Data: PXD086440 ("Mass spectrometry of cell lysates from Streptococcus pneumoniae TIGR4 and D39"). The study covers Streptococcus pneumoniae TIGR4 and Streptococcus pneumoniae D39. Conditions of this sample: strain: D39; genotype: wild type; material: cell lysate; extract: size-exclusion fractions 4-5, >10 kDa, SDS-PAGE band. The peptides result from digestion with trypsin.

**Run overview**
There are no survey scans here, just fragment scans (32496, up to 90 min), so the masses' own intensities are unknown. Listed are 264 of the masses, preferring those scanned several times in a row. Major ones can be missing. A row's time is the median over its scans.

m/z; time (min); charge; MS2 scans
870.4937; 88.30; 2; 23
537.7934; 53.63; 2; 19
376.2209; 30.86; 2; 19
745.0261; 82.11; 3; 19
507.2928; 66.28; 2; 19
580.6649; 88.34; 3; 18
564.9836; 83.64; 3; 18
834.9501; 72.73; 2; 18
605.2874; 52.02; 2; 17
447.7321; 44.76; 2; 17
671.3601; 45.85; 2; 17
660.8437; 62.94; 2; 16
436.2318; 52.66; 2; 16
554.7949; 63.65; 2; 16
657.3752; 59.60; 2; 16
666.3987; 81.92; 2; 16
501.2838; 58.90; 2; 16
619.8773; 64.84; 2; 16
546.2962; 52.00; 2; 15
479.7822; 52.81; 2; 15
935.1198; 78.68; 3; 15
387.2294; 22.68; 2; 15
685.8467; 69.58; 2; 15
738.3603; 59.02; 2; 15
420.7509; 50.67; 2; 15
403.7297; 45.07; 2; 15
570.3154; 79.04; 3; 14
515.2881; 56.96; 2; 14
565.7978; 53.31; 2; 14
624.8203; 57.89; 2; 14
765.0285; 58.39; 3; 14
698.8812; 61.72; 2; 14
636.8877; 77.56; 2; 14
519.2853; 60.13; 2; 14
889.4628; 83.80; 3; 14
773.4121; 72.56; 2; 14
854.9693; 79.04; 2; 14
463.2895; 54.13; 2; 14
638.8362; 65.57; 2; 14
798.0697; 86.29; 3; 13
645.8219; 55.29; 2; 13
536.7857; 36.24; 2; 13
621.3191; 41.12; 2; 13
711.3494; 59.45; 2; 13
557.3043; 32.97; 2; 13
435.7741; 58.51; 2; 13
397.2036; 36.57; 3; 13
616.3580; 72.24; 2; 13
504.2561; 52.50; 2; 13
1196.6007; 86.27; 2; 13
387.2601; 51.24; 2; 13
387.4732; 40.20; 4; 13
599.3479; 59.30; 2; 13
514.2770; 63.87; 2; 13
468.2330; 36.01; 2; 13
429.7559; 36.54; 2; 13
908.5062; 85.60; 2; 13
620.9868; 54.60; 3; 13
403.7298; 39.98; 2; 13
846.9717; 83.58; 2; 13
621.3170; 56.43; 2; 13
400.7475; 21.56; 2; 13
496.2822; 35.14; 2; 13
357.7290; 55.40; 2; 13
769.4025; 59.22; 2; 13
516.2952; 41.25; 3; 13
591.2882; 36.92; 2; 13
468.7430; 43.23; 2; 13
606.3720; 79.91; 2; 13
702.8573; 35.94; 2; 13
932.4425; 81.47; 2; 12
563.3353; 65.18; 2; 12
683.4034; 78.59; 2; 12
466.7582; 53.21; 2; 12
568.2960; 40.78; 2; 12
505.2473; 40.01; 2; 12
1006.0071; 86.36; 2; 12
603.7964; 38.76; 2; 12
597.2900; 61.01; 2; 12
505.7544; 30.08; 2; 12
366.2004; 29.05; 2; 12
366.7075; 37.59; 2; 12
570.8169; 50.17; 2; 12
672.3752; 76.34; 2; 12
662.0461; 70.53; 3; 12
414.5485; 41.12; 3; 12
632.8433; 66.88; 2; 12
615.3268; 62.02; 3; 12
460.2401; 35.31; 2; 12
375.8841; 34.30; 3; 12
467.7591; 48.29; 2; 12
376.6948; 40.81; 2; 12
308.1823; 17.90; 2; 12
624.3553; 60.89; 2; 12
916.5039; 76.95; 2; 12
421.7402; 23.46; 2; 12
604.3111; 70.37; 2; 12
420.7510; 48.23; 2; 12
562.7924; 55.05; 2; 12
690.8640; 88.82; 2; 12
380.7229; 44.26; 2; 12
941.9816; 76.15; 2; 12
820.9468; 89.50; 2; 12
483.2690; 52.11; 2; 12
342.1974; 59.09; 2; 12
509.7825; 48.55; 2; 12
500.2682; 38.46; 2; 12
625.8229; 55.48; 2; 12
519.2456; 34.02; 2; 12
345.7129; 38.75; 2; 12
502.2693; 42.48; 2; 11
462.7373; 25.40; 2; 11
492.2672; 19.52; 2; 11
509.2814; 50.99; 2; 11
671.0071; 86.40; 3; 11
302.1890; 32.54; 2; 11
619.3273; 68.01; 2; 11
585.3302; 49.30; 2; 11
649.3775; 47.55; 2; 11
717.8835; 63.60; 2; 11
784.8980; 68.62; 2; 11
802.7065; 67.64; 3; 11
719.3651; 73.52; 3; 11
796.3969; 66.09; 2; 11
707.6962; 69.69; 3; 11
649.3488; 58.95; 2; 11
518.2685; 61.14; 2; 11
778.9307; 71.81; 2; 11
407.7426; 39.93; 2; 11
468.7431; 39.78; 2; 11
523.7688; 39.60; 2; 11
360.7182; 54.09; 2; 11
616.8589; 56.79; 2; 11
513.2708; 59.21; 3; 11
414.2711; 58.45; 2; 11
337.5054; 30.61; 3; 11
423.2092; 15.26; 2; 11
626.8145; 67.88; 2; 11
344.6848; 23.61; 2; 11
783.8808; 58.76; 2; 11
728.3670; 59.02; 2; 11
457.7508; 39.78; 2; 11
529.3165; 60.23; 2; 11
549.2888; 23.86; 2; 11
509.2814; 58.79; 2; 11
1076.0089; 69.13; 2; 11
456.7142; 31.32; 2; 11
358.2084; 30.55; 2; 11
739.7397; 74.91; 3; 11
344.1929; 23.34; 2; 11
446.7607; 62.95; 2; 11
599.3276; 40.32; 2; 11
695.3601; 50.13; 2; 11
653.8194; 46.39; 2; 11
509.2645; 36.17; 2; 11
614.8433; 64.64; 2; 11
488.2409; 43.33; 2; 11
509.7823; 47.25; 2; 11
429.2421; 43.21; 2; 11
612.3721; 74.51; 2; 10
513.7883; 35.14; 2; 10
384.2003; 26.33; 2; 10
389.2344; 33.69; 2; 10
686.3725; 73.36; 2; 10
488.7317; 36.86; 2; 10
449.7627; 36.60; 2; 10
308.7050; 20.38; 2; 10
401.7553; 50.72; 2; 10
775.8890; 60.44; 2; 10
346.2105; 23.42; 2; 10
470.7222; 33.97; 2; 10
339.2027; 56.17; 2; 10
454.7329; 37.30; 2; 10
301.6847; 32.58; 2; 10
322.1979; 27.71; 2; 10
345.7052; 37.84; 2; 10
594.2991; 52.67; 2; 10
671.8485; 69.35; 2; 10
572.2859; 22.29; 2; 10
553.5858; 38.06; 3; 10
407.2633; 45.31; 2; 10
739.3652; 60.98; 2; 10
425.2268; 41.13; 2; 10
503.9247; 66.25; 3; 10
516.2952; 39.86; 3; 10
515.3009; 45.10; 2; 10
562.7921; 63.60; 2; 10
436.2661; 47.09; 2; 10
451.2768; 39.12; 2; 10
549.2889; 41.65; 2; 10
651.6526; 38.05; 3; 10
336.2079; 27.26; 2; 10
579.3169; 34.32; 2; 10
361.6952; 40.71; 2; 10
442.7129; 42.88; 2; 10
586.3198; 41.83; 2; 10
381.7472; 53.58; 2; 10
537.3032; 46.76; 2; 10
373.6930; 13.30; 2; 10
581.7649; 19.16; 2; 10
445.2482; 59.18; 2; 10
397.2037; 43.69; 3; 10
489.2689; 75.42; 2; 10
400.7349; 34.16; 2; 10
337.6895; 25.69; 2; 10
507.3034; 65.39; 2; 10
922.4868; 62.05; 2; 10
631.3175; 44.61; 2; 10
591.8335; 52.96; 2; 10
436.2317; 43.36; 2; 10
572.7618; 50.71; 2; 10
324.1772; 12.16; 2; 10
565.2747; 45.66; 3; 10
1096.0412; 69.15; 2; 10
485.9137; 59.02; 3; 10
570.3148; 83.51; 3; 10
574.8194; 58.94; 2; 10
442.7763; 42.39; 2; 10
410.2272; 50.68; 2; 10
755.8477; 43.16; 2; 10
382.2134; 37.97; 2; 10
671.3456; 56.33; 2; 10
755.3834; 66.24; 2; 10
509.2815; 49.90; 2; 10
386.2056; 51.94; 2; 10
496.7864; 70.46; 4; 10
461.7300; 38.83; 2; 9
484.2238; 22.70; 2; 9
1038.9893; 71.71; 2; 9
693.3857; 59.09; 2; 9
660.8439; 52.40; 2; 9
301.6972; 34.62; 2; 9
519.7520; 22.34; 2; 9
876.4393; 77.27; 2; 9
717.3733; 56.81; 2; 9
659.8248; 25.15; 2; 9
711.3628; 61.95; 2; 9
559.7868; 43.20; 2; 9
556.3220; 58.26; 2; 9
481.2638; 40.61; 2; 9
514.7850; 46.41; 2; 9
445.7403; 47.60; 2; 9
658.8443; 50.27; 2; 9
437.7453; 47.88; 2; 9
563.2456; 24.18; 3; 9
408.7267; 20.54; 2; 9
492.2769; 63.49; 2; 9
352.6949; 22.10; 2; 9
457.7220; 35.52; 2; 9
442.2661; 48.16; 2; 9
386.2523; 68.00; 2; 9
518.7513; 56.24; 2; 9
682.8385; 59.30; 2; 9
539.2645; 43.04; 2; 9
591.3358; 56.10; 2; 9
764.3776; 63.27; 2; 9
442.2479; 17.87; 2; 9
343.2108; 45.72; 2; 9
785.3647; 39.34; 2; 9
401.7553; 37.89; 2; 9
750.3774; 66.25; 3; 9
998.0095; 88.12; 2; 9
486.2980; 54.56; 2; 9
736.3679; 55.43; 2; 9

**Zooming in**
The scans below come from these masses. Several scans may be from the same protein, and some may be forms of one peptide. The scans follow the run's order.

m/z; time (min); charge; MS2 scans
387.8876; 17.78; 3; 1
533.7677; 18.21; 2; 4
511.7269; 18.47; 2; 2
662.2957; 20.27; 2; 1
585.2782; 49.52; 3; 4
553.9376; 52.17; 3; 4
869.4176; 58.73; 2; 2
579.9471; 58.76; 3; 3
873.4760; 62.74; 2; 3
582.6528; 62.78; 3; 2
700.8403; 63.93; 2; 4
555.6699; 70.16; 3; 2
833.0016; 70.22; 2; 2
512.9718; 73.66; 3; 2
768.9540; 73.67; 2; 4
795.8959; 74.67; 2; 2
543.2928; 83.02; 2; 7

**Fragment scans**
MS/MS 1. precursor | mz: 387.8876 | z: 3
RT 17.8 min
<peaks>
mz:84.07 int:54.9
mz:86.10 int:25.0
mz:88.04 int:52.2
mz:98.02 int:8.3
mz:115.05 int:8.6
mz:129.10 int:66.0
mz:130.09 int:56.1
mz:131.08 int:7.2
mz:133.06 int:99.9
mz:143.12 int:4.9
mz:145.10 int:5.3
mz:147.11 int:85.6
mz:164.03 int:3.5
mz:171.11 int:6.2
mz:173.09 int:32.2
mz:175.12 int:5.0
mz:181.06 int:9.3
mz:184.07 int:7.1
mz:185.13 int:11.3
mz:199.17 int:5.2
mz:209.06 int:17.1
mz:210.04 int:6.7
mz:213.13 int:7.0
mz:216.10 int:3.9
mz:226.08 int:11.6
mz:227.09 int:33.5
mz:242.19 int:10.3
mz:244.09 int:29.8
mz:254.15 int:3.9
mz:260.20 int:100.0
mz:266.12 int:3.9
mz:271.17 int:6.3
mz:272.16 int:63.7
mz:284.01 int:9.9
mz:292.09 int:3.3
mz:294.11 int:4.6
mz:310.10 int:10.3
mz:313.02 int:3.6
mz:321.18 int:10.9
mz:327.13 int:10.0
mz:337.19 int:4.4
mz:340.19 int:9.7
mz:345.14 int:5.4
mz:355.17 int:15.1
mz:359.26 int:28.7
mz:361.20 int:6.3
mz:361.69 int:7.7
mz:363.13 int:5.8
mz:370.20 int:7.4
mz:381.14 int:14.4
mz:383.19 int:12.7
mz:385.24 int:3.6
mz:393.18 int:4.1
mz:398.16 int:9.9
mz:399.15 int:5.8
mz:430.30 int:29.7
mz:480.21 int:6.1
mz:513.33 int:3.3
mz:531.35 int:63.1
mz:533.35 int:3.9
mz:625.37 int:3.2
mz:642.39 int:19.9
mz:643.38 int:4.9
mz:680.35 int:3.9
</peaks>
Peptide matches: {"SATKDQTAVIK": "99%"}
Source protein: Large ribosomal subunit assembly factor BipA (bipA, A0A0H2ZQ39)
Annotation:
86.10: Imm-L/I
88.04: Imm-D
130.09: y1-NH3
131.08: a2
147.11: y1
242.19: y2-H2O
260.20: y2
359.26: y3
370.20: b4-H2O
385.24: internal TAVI
430.30: y4
513.33: y5-H2O
531.35: y5
642.39: y6-NH3

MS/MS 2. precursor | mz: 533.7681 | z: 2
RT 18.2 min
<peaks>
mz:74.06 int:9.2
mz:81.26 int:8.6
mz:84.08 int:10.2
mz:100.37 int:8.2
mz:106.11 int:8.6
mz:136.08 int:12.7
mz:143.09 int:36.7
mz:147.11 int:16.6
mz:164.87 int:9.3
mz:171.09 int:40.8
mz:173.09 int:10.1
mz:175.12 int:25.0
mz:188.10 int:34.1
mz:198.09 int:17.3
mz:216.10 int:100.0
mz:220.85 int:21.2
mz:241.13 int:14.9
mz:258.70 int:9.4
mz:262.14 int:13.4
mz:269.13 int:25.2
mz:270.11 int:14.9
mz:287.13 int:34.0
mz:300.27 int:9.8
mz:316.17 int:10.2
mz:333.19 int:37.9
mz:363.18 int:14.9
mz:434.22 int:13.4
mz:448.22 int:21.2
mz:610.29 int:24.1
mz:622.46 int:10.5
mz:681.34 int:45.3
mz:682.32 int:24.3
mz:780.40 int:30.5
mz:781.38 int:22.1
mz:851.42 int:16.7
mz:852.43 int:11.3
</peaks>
Peptide matches: {"NTAVAYNGTR": "99%"}
Source protein: Large ribosomal subunit assembly factor BipA (bipA, A0A0H2ZQ39)
Annotation:
74.06: Imm-T
136.08: Imm-Y
173.09: internal TA
175.12: y1
188.10: a2
198.09: b2-H2O
216.10: b2
269.13: b3-H2O
270.11: b3-NH3
287.13: b3
316.17: y3-NH3
333.19: y3
448.22: internal VAYN
610.29: y5
681.34: y6
780.40: y7

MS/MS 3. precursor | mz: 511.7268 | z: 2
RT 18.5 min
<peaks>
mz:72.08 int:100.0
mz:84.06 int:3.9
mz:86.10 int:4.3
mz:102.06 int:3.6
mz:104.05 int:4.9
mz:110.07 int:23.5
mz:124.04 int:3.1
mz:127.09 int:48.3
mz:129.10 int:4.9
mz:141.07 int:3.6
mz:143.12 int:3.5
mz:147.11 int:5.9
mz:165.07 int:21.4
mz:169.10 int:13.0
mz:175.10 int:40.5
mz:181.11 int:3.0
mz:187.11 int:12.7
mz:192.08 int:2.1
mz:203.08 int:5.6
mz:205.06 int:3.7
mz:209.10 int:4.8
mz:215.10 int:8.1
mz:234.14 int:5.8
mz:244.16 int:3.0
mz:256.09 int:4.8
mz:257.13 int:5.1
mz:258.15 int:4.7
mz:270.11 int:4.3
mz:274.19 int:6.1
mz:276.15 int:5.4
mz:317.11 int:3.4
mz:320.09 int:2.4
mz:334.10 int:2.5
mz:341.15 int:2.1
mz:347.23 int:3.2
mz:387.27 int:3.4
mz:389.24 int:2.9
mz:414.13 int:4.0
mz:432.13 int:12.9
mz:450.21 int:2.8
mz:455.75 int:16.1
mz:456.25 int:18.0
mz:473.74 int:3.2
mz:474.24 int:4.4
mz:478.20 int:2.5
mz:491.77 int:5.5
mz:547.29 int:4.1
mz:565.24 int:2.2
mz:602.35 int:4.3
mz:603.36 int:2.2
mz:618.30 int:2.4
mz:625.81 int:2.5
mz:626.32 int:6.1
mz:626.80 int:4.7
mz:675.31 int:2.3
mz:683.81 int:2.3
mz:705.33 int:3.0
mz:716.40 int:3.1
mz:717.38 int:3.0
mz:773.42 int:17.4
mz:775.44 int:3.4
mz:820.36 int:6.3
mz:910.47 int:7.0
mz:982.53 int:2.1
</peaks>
Peptide matches: {"AMDSNDIEK": "90%"}
Source protein: Large ribosomal subunit assembly factor BipA (bipA, A0A0H2ZQ39)
Annotation:
86.10: Imm-L/I
102.06: Imm-E
104.05: Imm-M
129.10: y1-H2O
147.11: y1
203.08: b2
258.15: y2-H2O
276.15: y2
389.24: y3
618.30: y5
705.33: y6
820.36: y7

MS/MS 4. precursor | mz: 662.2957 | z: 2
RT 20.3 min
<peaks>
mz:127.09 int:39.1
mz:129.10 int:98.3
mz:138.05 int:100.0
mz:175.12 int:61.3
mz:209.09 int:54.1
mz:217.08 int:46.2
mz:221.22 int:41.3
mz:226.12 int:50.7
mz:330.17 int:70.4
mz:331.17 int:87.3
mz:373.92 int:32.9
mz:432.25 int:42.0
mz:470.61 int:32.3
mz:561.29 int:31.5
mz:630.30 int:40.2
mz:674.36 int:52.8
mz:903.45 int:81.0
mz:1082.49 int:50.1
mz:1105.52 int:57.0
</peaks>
Peptide matches: {"AM[Oxidation]DSNDIEKER": "99%"}
Source protein: Large ribosomal subunit assembly factor BipA (bipA, A0A0H2ZQ39)
Annotation:
175.12: y1
432.25: y3
561.29: y4
630.30: precursor-CH4SO++
903.45: y7
1105.52: y9

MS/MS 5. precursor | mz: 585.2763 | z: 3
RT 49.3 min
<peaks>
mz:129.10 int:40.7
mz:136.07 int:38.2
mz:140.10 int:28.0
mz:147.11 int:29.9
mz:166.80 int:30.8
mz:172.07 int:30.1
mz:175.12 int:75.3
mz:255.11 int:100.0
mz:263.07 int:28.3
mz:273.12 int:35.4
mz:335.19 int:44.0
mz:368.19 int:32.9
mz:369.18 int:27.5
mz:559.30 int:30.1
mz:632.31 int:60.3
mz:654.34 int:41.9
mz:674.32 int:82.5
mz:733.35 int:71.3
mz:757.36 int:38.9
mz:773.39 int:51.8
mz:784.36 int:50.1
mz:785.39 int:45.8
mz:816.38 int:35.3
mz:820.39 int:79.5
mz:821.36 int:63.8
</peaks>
Peptide matches: {"KGEMLDM[Oxidation]ISTGNGQTR": "85%"}
Source protein: Large ribosomal subunit assembly factor BipA (bipA, A0A0H2ZQ39)
Annotation:
175.12: y1
255.11: internal TGN-H2O
273.12: internal TGN
632.31: y6
674.32: b6
757.36: b7-CH4SO
820.39: y8
821.36: b7

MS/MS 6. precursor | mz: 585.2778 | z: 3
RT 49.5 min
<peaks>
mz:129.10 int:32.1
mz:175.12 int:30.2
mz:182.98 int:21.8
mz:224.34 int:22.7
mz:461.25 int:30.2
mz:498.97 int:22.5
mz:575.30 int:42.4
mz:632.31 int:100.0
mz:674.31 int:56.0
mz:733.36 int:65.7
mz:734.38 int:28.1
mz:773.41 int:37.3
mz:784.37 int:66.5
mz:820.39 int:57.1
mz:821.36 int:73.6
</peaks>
The same precursor as scan 5 and at about the same time. The peaks in common include that scan's b6, b7, y1, y6 and y8.
Peptide matches: {"KGEMLDM[Oxidation]ISTGNGQTR": "90%", "KGEM[Oxidation]LDMISTGNGQTR": "10%"}
The peaks do not settle the modification site.
Source protein: Large ribosomal subunit assembly factor BipA (bipA, A0A0H2ZQ39)
Annotation, assuming the first:
175.12: y1
461.25: y4
575.30: y5
632.31: y6
674.31: b6
733.36: y7
820.39: y8
821.36: b7

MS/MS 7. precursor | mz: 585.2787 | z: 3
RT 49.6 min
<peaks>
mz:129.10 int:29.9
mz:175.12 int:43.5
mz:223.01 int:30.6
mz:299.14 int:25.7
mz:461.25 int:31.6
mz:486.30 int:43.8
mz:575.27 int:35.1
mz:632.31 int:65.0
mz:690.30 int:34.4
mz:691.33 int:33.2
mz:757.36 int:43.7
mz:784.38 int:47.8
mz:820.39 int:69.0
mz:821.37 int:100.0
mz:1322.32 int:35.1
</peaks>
Same precursor as scan 6 and at about the same time. The peaks in common include scan 6's y1, y4, y6 and y8.
Peptide matches: {"KGEMLDM[Oxidation]ISTGNGQTR": "60%", "KGEM[Oxidation]LDMISTGNGQTR": "30%"}
The peaks do not settle the modification site.
Source protein: Large ribosomal subunit assembly factor BipA (bipA, A0A0H2ZQ39)
Annotation, assuming the first:
175.12: y1
461.25: y4
632.31: y6
757.36: b7-CH4SO
820.39: y8

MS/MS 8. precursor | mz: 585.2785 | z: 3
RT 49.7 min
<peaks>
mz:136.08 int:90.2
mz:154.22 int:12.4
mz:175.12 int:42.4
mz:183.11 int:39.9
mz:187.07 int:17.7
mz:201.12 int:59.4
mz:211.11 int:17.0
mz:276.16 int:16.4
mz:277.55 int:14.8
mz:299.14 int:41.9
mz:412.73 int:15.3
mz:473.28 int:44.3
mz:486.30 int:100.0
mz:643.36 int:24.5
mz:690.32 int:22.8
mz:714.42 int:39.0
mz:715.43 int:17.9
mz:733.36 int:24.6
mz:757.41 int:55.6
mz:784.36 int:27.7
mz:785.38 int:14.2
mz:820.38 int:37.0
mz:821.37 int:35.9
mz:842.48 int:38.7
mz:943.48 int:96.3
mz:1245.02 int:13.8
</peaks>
The same precursor as scan 6 and at about the same time. A modification may sit on another residue here, which would move the fragments between the two sites. Recurring here: that scan's b7, y1, y7 and y8.
Peptide matches: {"KGEM[Oxidation]LDMISTGNGQTR": "85%"}
Source protein: Large ribosomal subunit assembly factor BipA (bipA, A0A0H2ZQ39)
Annotation:
175.12: y1
276.16: y2
690.32: b6
733.36: y7
820.38: y8
821.37: b7

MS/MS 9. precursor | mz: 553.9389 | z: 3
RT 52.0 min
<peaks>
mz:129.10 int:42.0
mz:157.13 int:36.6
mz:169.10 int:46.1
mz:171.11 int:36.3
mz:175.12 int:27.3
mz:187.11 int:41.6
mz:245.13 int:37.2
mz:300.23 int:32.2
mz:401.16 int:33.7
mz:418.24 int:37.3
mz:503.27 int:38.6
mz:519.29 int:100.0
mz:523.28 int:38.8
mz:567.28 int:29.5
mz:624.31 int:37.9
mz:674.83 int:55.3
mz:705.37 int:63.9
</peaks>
Peptide matches: {"VDPTDSPDKWTVSGR": "99%"}
Source protein: Large ribosomal subunit assembly factor BipA (bipA, A0A0H2ZQ39)
Annotation:
175.12: y1
187.11: a2
418.24: y4
519.29: y5
523.28: y9++
624.31: y11++
674.83: y12++
705.37: y6

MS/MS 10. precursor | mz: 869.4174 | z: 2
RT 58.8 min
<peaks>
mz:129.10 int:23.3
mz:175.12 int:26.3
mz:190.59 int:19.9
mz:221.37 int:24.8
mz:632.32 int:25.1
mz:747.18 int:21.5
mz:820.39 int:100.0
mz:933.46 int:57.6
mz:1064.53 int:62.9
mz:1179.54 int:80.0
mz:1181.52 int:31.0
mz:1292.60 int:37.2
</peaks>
Against scan 5, the neutral mass is about 15.99 Da lighter. Recurring here: scan 5's y1, y6 and y8.
Peptide matches: {"KGEMLDMISTGNGQTR": "90%"}
Source protein: Large ribosomal subunit assembly factor BipA (bipA, A0A0H2ZQ39)
Annotation:
175.12: y1
632.32: y6
820.39: y8
1064.53: y10
1179.54: y11
1292.60: y12

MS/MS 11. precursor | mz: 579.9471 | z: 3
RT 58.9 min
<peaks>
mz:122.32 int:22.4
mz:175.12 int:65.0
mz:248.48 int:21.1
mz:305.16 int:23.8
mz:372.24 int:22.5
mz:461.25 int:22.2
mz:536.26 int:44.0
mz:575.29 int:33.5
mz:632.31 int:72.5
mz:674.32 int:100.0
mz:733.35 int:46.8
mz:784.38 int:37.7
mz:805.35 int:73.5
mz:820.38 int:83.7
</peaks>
The same neutral mass as scan 10, in a different charge state and at about the same time. The peaks in common include scan 10's y1, y6 and y8.
Peptide matches: {"KGEMLDMISTGNGQTR": "99%"}
Source protein: Large ribosomal subunit assembly factor BipA (bipA, A0A0H2ZQ39)
Annotation:
175.12: y1
461.25: y4
575.29: y5
632.31: y6
674.32: b6
733.35: y7
805.35: b7
820.38: y8

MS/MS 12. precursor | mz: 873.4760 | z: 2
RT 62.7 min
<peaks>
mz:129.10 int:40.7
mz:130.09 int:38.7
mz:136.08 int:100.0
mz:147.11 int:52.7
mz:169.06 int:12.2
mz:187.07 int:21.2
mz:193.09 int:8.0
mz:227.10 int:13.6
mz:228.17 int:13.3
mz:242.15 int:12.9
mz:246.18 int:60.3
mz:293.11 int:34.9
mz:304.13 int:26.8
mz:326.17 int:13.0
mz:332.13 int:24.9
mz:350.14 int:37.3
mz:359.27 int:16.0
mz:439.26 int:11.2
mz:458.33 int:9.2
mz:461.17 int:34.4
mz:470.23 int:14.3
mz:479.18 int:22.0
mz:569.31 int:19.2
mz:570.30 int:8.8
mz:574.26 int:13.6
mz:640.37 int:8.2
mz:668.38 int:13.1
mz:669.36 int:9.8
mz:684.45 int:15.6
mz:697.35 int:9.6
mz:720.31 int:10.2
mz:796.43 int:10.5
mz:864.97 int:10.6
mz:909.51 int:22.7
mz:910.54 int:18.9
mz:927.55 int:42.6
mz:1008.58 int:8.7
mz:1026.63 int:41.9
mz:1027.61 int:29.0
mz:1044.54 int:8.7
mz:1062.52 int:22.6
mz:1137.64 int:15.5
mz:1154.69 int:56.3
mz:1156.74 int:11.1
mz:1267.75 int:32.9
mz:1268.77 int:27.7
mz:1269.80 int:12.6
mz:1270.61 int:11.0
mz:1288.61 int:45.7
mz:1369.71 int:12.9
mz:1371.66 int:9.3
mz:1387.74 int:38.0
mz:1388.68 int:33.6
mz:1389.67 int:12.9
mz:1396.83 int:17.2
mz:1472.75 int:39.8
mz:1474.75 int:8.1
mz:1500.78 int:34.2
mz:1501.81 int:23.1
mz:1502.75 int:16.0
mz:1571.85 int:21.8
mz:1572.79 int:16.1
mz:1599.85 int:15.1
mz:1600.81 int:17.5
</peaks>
Peptide matches: {"EGYELQVSRPEVIVK": "99%"}
Source protein: Large ribosomal subunit assembly factor BipA (bipA, A0A0H2ZQ39)
Annotation:
129.10: y1-H2O
130.09: y1-NH3
136.08: Imm-Y
147.11: y1
169.06: b2-H2O
187.07: b2
227.10: internal PE
228.17: y2-H2O
242.15: internal LQ
246.18: y2
293.11: internal YE
326.17: internal PEV
332.13: b3-H2O
350.14: b3
359.27: y3
439.26: internal PEVI
458.33: y4
461.17: b4-H2O
479.18: b4
574.26: b5-H2O
720.31: b6
864.97: precursor-NH3++
910.54: y8-NH3
927.55: y8
1026.63: y9
1062.52: b9
1154.69: y10
1267.75: y11
1270.61: b11-H2O
1288.61: b11
1396.83: y12
1500.78: b13
1571.85: a14
1599.85: b14

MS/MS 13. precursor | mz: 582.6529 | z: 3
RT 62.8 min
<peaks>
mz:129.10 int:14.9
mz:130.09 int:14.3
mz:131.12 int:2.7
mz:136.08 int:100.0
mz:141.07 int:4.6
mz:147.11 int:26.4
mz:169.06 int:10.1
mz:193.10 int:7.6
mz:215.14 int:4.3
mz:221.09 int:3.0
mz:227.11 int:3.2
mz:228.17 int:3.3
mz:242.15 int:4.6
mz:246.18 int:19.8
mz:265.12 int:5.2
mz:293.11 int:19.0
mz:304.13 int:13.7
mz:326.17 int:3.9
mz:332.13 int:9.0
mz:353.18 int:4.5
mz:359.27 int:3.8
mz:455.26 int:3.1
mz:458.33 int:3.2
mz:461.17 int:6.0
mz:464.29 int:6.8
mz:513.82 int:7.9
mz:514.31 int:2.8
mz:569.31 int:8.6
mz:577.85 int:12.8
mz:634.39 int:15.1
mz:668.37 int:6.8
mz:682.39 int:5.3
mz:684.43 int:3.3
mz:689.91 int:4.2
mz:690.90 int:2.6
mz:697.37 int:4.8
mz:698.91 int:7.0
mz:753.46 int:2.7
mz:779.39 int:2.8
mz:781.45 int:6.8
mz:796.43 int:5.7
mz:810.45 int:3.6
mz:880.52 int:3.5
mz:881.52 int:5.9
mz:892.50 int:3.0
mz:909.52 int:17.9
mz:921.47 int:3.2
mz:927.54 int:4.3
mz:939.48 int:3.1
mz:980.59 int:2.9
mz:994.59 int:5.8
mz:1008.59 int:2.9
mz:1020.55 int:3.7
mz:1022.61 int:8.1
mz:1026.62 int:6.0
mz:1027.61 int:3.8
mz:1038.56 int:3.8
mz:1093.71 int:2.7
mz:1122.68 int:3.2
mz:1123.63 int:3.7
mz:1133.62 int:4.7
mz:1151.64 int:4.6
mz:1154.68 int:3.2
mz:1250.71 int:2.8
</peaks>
The same neutral mass as scan 12, in a different charge state and at about the same time. Shared peaks include scan 12's y2, y3, y4, y9 and y10.
Peptide matches: {"EGYELQVSRPEVIVK": "99%"}
Source protein: Large ribosomal subunit assembly factor BipA (bipA, A0A0H2ZQ39)
Annotation:
129.10: y1-H2O
130.09: y1-NH3
136.08: Imm-Y
169.06: b2-H2O
228.17: y2-H2O
242.15: internal LQ
246.18: y2
265.12: internal YE-CO
293.11: internal YE
326.17: internal PEV
332.13: b3-H2O
359.27: y3
458.33: y4
461.17: b4-H2O
464.29: y8++
513.82: y9++
577.85: y10++
634.39: y11++
684.43: y6
689.91: y12-H2O++
698.91: y12++
1026.62: y9
1154.68: y10

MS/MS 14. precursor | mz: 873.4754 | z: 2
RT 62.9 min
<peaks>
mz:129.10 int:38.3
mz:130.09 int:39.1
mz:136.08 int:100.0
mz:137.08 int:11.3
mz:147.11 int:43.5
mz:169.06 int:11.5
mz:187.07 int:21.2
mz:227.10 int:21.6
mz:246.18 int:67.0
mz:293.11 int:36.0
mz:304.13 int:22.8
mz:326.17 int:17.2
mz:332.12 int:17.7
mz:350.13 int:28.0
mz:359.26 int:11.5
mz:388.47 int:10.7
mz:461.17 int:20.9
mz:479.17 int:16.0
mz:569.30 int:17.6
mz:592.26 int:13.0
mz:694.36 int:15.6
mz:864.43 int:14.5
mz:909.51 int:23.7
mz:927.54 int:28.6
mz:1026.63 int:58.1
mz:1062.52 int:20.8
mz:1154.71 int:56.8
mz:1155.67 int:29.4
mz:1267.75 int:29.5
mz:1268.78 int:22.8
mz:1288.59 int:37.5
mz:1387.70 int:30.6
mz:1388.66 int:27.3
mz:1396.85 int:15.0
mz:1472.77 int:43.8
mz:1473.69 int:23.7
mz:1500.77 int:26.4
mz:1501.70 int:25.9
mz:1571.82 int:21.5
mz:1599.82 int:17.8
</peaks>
The same neutral mass as scan 13, in a different charge state and at about the same time. Recurring here: scan 13's y2, y3 and y9.
Peptide matches: {"EGYELQVSRPEVIVK": "99%"}
Source protein: Large ribosomal subunit assembly factor BipA (bipA, A0A0H2ZQ39)
Annotation:
129.10: y1-H2O
130.09: y1-NH3
136.08: Imm-Y
147.11: y1
187.07: b2
246.18: y2
293.11: internal YE
326.17: internal PEV
332.12: b3-H2O
350.13: b3
359.26: y3
461.17: b4-H2O
479.17: b4
592.26: b5
927.54: y8
1026.63: y9
1062.52: b9
1154.71: y10
1267.75: y11
1387.70: b12
1472.77: a13
1500.77: b13
1599.82: b14

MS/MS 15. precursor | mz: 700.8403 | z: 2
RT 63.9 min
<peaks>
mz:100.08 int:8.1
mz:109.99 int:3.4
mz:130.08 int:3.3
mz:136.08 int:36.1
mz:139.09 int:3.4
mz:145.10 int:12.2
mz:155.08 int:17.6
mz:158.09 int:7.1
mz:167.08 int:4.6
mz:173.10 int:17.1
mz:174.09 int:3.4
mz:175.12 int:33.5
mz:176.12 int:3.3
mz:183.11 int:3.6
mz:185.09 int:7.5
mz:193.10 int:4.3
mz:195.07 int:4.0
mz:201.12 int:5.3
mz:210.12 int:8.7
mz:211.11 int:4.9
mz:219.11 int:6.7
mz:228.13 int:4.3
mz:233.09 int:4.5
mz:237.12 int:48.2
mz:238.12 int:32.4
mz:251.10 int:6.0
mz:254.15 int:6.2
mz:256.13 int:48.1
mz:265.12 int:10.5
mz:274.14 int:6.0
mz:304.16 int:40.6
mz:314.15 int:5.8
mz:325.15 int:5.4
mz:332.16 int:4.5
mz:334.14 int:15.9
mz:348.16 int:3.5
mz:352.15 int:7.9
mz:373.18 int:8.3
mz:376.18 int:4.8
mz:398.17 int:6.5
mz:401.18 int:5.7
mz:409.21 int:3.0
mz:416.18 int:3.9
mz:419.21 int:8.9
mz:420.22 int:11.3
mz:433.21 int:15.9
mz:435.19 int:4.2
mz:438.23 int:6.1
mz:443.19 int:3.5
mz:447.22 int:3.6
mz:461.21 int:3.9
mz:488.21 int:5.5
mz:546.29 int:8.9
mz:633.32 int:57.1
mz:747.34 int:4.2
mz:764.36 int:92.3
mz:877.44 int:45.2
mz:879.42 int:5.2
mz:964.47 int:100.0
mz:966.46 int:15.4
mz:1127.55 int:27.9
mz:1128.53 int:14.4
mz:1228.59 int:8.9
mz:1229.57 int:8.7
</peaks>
Peptide matches: {"ATTYSIMSIEER": "99%"}
Source protein: Large ribosomal subunit assembly factor BipA (bipA, A0A0H2ZQ39)
Annotation:
136.08: Imm-Y
145.10: a2
155.08: b2-H2O
158.09: y1-NH3
175.12: y1
183.11: internal SI-H2O
201.12: internal SI
237.12: internal TY-CO
251.10: internal YS
256.13: b3-H2O
265.12: internal TY
274.14: b3
304.16: y2
416.18: y3-NH3
433.21: y3
546.29: y4
633.32: y5
764.36: y6
877.44: y7
964.47: y8
1127.55: y9
1228.59: y10

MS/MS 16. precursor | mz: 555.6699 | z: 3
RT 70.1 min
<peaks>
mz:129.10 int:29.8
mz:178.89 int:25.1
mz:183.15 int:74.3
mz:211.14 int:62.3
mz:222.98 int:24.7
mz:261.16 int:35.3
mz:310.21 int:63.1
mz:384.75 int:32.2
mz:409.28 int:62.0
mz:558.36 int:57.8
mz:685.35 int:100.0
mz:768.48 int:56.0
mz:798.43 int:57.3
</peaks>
Peptide matches: {"KALEQDLVPIVVVNK": "90%"}
Source protein: Large ribosomal subunit assembly factor BipA (bipA, A0A0H2ZQ39)
Annotation:
129.10: y1-H2O
183.15: internal PI-CO
211.14: internal PI
261.16: y2
310.21: internal LVP
384.75: y7++
558.36: y5
685.35: b6
798.43: b7

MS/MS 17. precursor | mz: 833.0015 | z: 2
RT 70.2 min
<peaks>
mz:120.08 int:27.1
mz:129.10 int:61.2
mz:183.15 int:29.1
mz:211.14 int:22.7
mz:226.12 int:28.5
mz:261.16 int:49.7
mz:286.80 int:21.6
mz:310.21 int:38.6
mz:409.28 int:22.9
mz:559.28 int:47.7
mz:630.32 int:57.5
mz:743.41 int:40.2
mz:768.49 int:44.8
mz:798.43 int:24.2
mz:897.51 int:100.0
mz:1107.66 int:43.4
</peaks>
Peptide matches: {"KALEQDLVPIVVVNK": "90%"}
Source protein: Large ribosomal subunit assembly factor BipA (bipA, A0A0H2ZQ39)
Annotation:
129.10: y1-H2O
261.16: y2
310.21: internal LVP
768.49: y7
798.43: b7
897.51: b8
1107.66: b10

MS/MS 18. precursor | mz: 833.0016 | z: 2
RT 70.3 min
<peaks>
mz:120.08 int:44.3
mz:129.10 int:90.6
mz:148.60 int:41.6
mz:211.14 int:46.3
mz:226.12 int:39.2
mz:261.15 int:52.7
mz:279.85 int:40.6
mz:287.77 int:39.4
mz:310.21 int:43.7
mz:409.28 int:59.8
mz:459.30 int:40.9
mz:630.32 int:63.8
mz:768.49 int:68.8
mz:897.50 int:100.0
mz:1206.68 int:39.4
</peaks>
Same precursor as scan 17 and at about the same time. The peaks in common include scan 17's b8, y2 and y7.
Peptide matches: {"KALEQDLVPIVVVNK": "60%"}
Source protein: Large ribosomal subunit assembly factor BipA (bipA, A0A0H2ZQ39), if the peptide is right
Annotation:
129.10: y1-H2O
261.15: y2
409.28: internal VPIV
459.30: y4
768.49: y7
897.50: b8

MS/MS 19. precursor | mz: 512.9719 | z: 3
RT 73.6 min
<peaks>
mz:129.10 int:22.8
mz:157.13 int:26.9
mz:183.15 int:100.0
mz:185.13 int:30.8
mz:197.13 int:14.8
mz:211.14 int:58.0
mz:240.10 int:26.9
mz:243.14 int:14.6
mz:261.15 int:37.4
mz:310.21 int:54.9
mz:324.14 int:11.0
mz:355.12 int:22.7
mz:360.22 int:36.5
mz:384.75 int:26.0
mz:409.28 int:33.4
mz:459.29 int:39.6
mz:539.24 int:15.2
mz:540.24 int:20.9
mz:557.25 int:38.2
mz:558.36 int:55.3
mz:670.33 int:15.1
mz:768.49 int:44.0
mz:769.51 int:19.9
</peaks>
Against scan 16, the neutral mass is about 128.09 Da lighter. The peaks in common include scan 16's y2, y5 and y7++. Moved by the same mass: scan 16's b6 to 557.25 (b5 here), b7 to 670.33 (b6 here).
Peptide matches: {"ALEQDLVPIVVVNK": "99%"}
Source protein: Large ribosomal subunit assembly factor BipA (bipA, A0A0H2ZQ39)
Annotation:
157.13: a2
183.15: internal PI-CO
185.13: b2
211.14: internal PI
261.15: y2
310.21: internal LVP
360.22: y3
384.75: y7++
409.28: internal VPIV
459.29: y4
539.24: b5-H2O
557.25: b5
558.36: y5
670.33: b6
768.49: y7

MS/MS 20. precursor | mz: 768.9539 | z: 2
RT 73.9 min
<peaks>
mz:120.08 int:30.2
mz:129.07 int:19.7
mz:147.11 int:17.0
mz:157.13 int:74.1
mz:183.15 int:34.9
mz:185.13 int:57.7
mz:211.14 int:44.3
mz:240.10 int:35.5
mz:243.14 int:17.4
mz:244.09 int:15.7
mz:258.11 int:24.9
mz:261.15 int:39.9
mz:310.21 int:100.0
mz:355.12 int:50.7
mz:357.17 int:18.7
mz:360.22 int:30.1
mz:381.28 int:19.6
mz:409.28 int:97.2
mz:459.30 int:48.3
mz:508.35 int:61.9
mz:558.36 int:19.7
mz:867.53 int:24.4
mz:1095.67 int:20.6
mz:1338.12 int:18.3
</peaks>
The same neutral mass as scan 19, at another charge and at about the same time. Shared peaks include that scan's b2, y2, y3, y4 and y5.
Peptide matches: {"ALEQDLVPIVVVNK": "90%"}
Source protein: Large ribosomal subunit assembly factor BipA (bipA, A0A0H2ZQ39)
Annotation:
157.13: a2
185.13: b2
261.15: y2
310.21: internal LVP
360.22: y3
409.28: internal VPIV
459.30: y4
508.35: internal PIVVV
558.36: y5
1095.67: y10

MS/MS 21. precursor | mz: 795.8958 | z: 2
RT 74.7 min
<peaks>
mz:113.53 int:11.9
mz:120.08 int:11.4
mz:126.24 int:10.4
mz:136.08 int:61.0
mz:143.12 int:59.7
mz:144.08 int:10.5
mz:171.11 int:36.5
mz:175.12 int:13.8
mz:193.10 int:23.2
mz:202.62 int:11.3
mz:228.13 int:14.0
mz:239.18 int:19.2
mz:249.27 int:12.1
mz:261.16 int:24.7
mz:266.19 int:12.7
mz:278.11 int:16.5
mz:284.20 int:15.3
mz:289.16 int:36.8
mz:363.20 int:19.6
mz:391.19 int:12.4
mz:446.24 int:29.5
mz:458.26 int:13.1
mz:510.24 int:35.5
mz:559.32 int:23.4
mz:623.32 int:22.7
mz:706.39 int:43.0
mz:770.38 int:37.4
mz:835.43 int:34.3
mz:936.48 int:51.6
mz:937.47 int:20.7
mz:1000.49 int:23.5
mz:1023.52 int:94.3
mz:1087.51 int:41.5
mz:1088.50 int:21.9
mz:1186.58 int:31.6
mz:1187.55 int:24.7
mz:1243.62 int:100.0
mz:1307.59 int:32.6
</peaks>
Peptide matches: {"GLIGYSTEFLSM[Oxidation]TR": "99%"}
Source protein: Large ribosomal subunit assembly factor BipA (bipA, A0A0H2ZQ39)
Annotation:
120.08: Imm-F
136.08: Imm-Y
143.12: a2
171.11: b2
266.19: b3-H2O
284.20: b3
446.24: y4-CH4SO
510.24: y4
623.32: y5
706.39: y6-CH4SO
770.38: y6
835.43: y7-CH4SO
936.48: y8-CH4SO
1000.49: y8
1023.52: y9-CH4SO
1087.51: y9
1186.58: y10-CH4SO
1307.59: y11

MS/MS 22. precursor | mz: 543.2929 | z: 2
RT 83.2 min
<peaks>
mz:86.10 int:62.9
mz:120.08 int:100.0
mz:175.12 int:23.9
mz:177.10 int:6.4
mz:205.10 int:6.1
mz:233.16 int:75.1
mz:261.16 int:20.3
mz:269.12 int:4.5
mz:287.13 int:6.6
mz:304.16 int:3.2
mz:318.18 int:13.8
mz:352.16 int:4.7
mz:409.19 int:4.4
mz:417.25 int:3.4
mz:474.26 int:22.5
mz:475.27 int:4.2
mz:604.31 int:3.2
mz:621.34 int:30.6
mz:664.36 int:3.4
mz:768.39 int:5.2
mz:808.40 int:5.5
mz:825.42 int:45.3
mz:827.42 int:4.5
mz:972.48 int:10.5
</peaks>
Peptide matches: {"LFGFFGLER": "99%"}
Source protein: Large ribosomal subunit assembly factor BipA (bipA, A0A0H2ZQ39)
Annotation:
86.10: Imm-L/I
120.08: Imm-F
175.12: y1
177.10: internal FG-CO
205.10: internal FG
233.16: a2
261.16: b2
287.13: y2-NH3
304.16: y2
318.18: b3
352.16: internal FGF
417.25: y3
474.26: y4
604.31: y5-NH3
621.34: y5
768.39: y6
808.40: y7-NH3
825.42: y7
972.48: y8

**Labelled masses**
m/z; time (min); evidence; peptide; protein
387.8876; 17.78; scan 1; SATKDQTAVIK; bipA
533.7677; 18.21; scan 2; NTAVAYNGTR; bipA
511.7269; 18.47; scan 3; AMDSNDIEK; bipA
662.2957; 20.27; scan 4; AM[Oxidation]DSNDIEKER; bipA
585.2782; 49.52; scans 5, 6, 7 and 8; KGEMLDM[Oxidation]ISTGNGQTR (site uncertain); bipA
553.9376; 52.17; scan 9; VDPTDSPDKWTVSGR; bipA
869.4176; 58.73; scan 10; KGEMLDMISTGNGQTR; bipA
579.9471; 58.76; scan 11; KGEMLDMISTGNGQTR; bipA
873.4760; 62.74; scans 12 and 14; EGYELQVSRPEVIVK; bipA
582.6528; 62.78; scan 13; EGYELQVSRPEVIVK; bipA
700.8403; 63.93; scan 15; ATTYSIMSIEER; bipA
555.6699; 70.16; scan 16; KALEQDLVPIVVVNK; bipA
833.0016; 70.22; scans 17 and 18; KALEQDLVPIVVVNK; bipA
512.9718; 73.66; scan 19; ALEQDLVPIVVVNK; bipA
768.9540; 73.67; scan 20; ALEQDLVPIVVVNK; bipA
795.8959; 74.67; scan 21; GLIGYSTEFLSM[Oxidation]TR; bipA
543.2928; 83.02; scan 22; LFGFFGLER; bipA

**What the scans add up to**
- Scans 1, 2, 3, 4, 5, 6, 7, 8, 9, 10, 11, 12, 13, 14, 15, 16, 17, 19, 20, 21 and 22: 12 peptides of Large ribosomal subunit assembly factor BipA (bipA, A0A0H2ZQ39). These scans cover residues 45-55, 63-72, 118-132, 259-267, 352-366, 381-395, 428-443, 452-465, 501-512 and 553-563 of its 613 residues. Scan 18 may belong here too.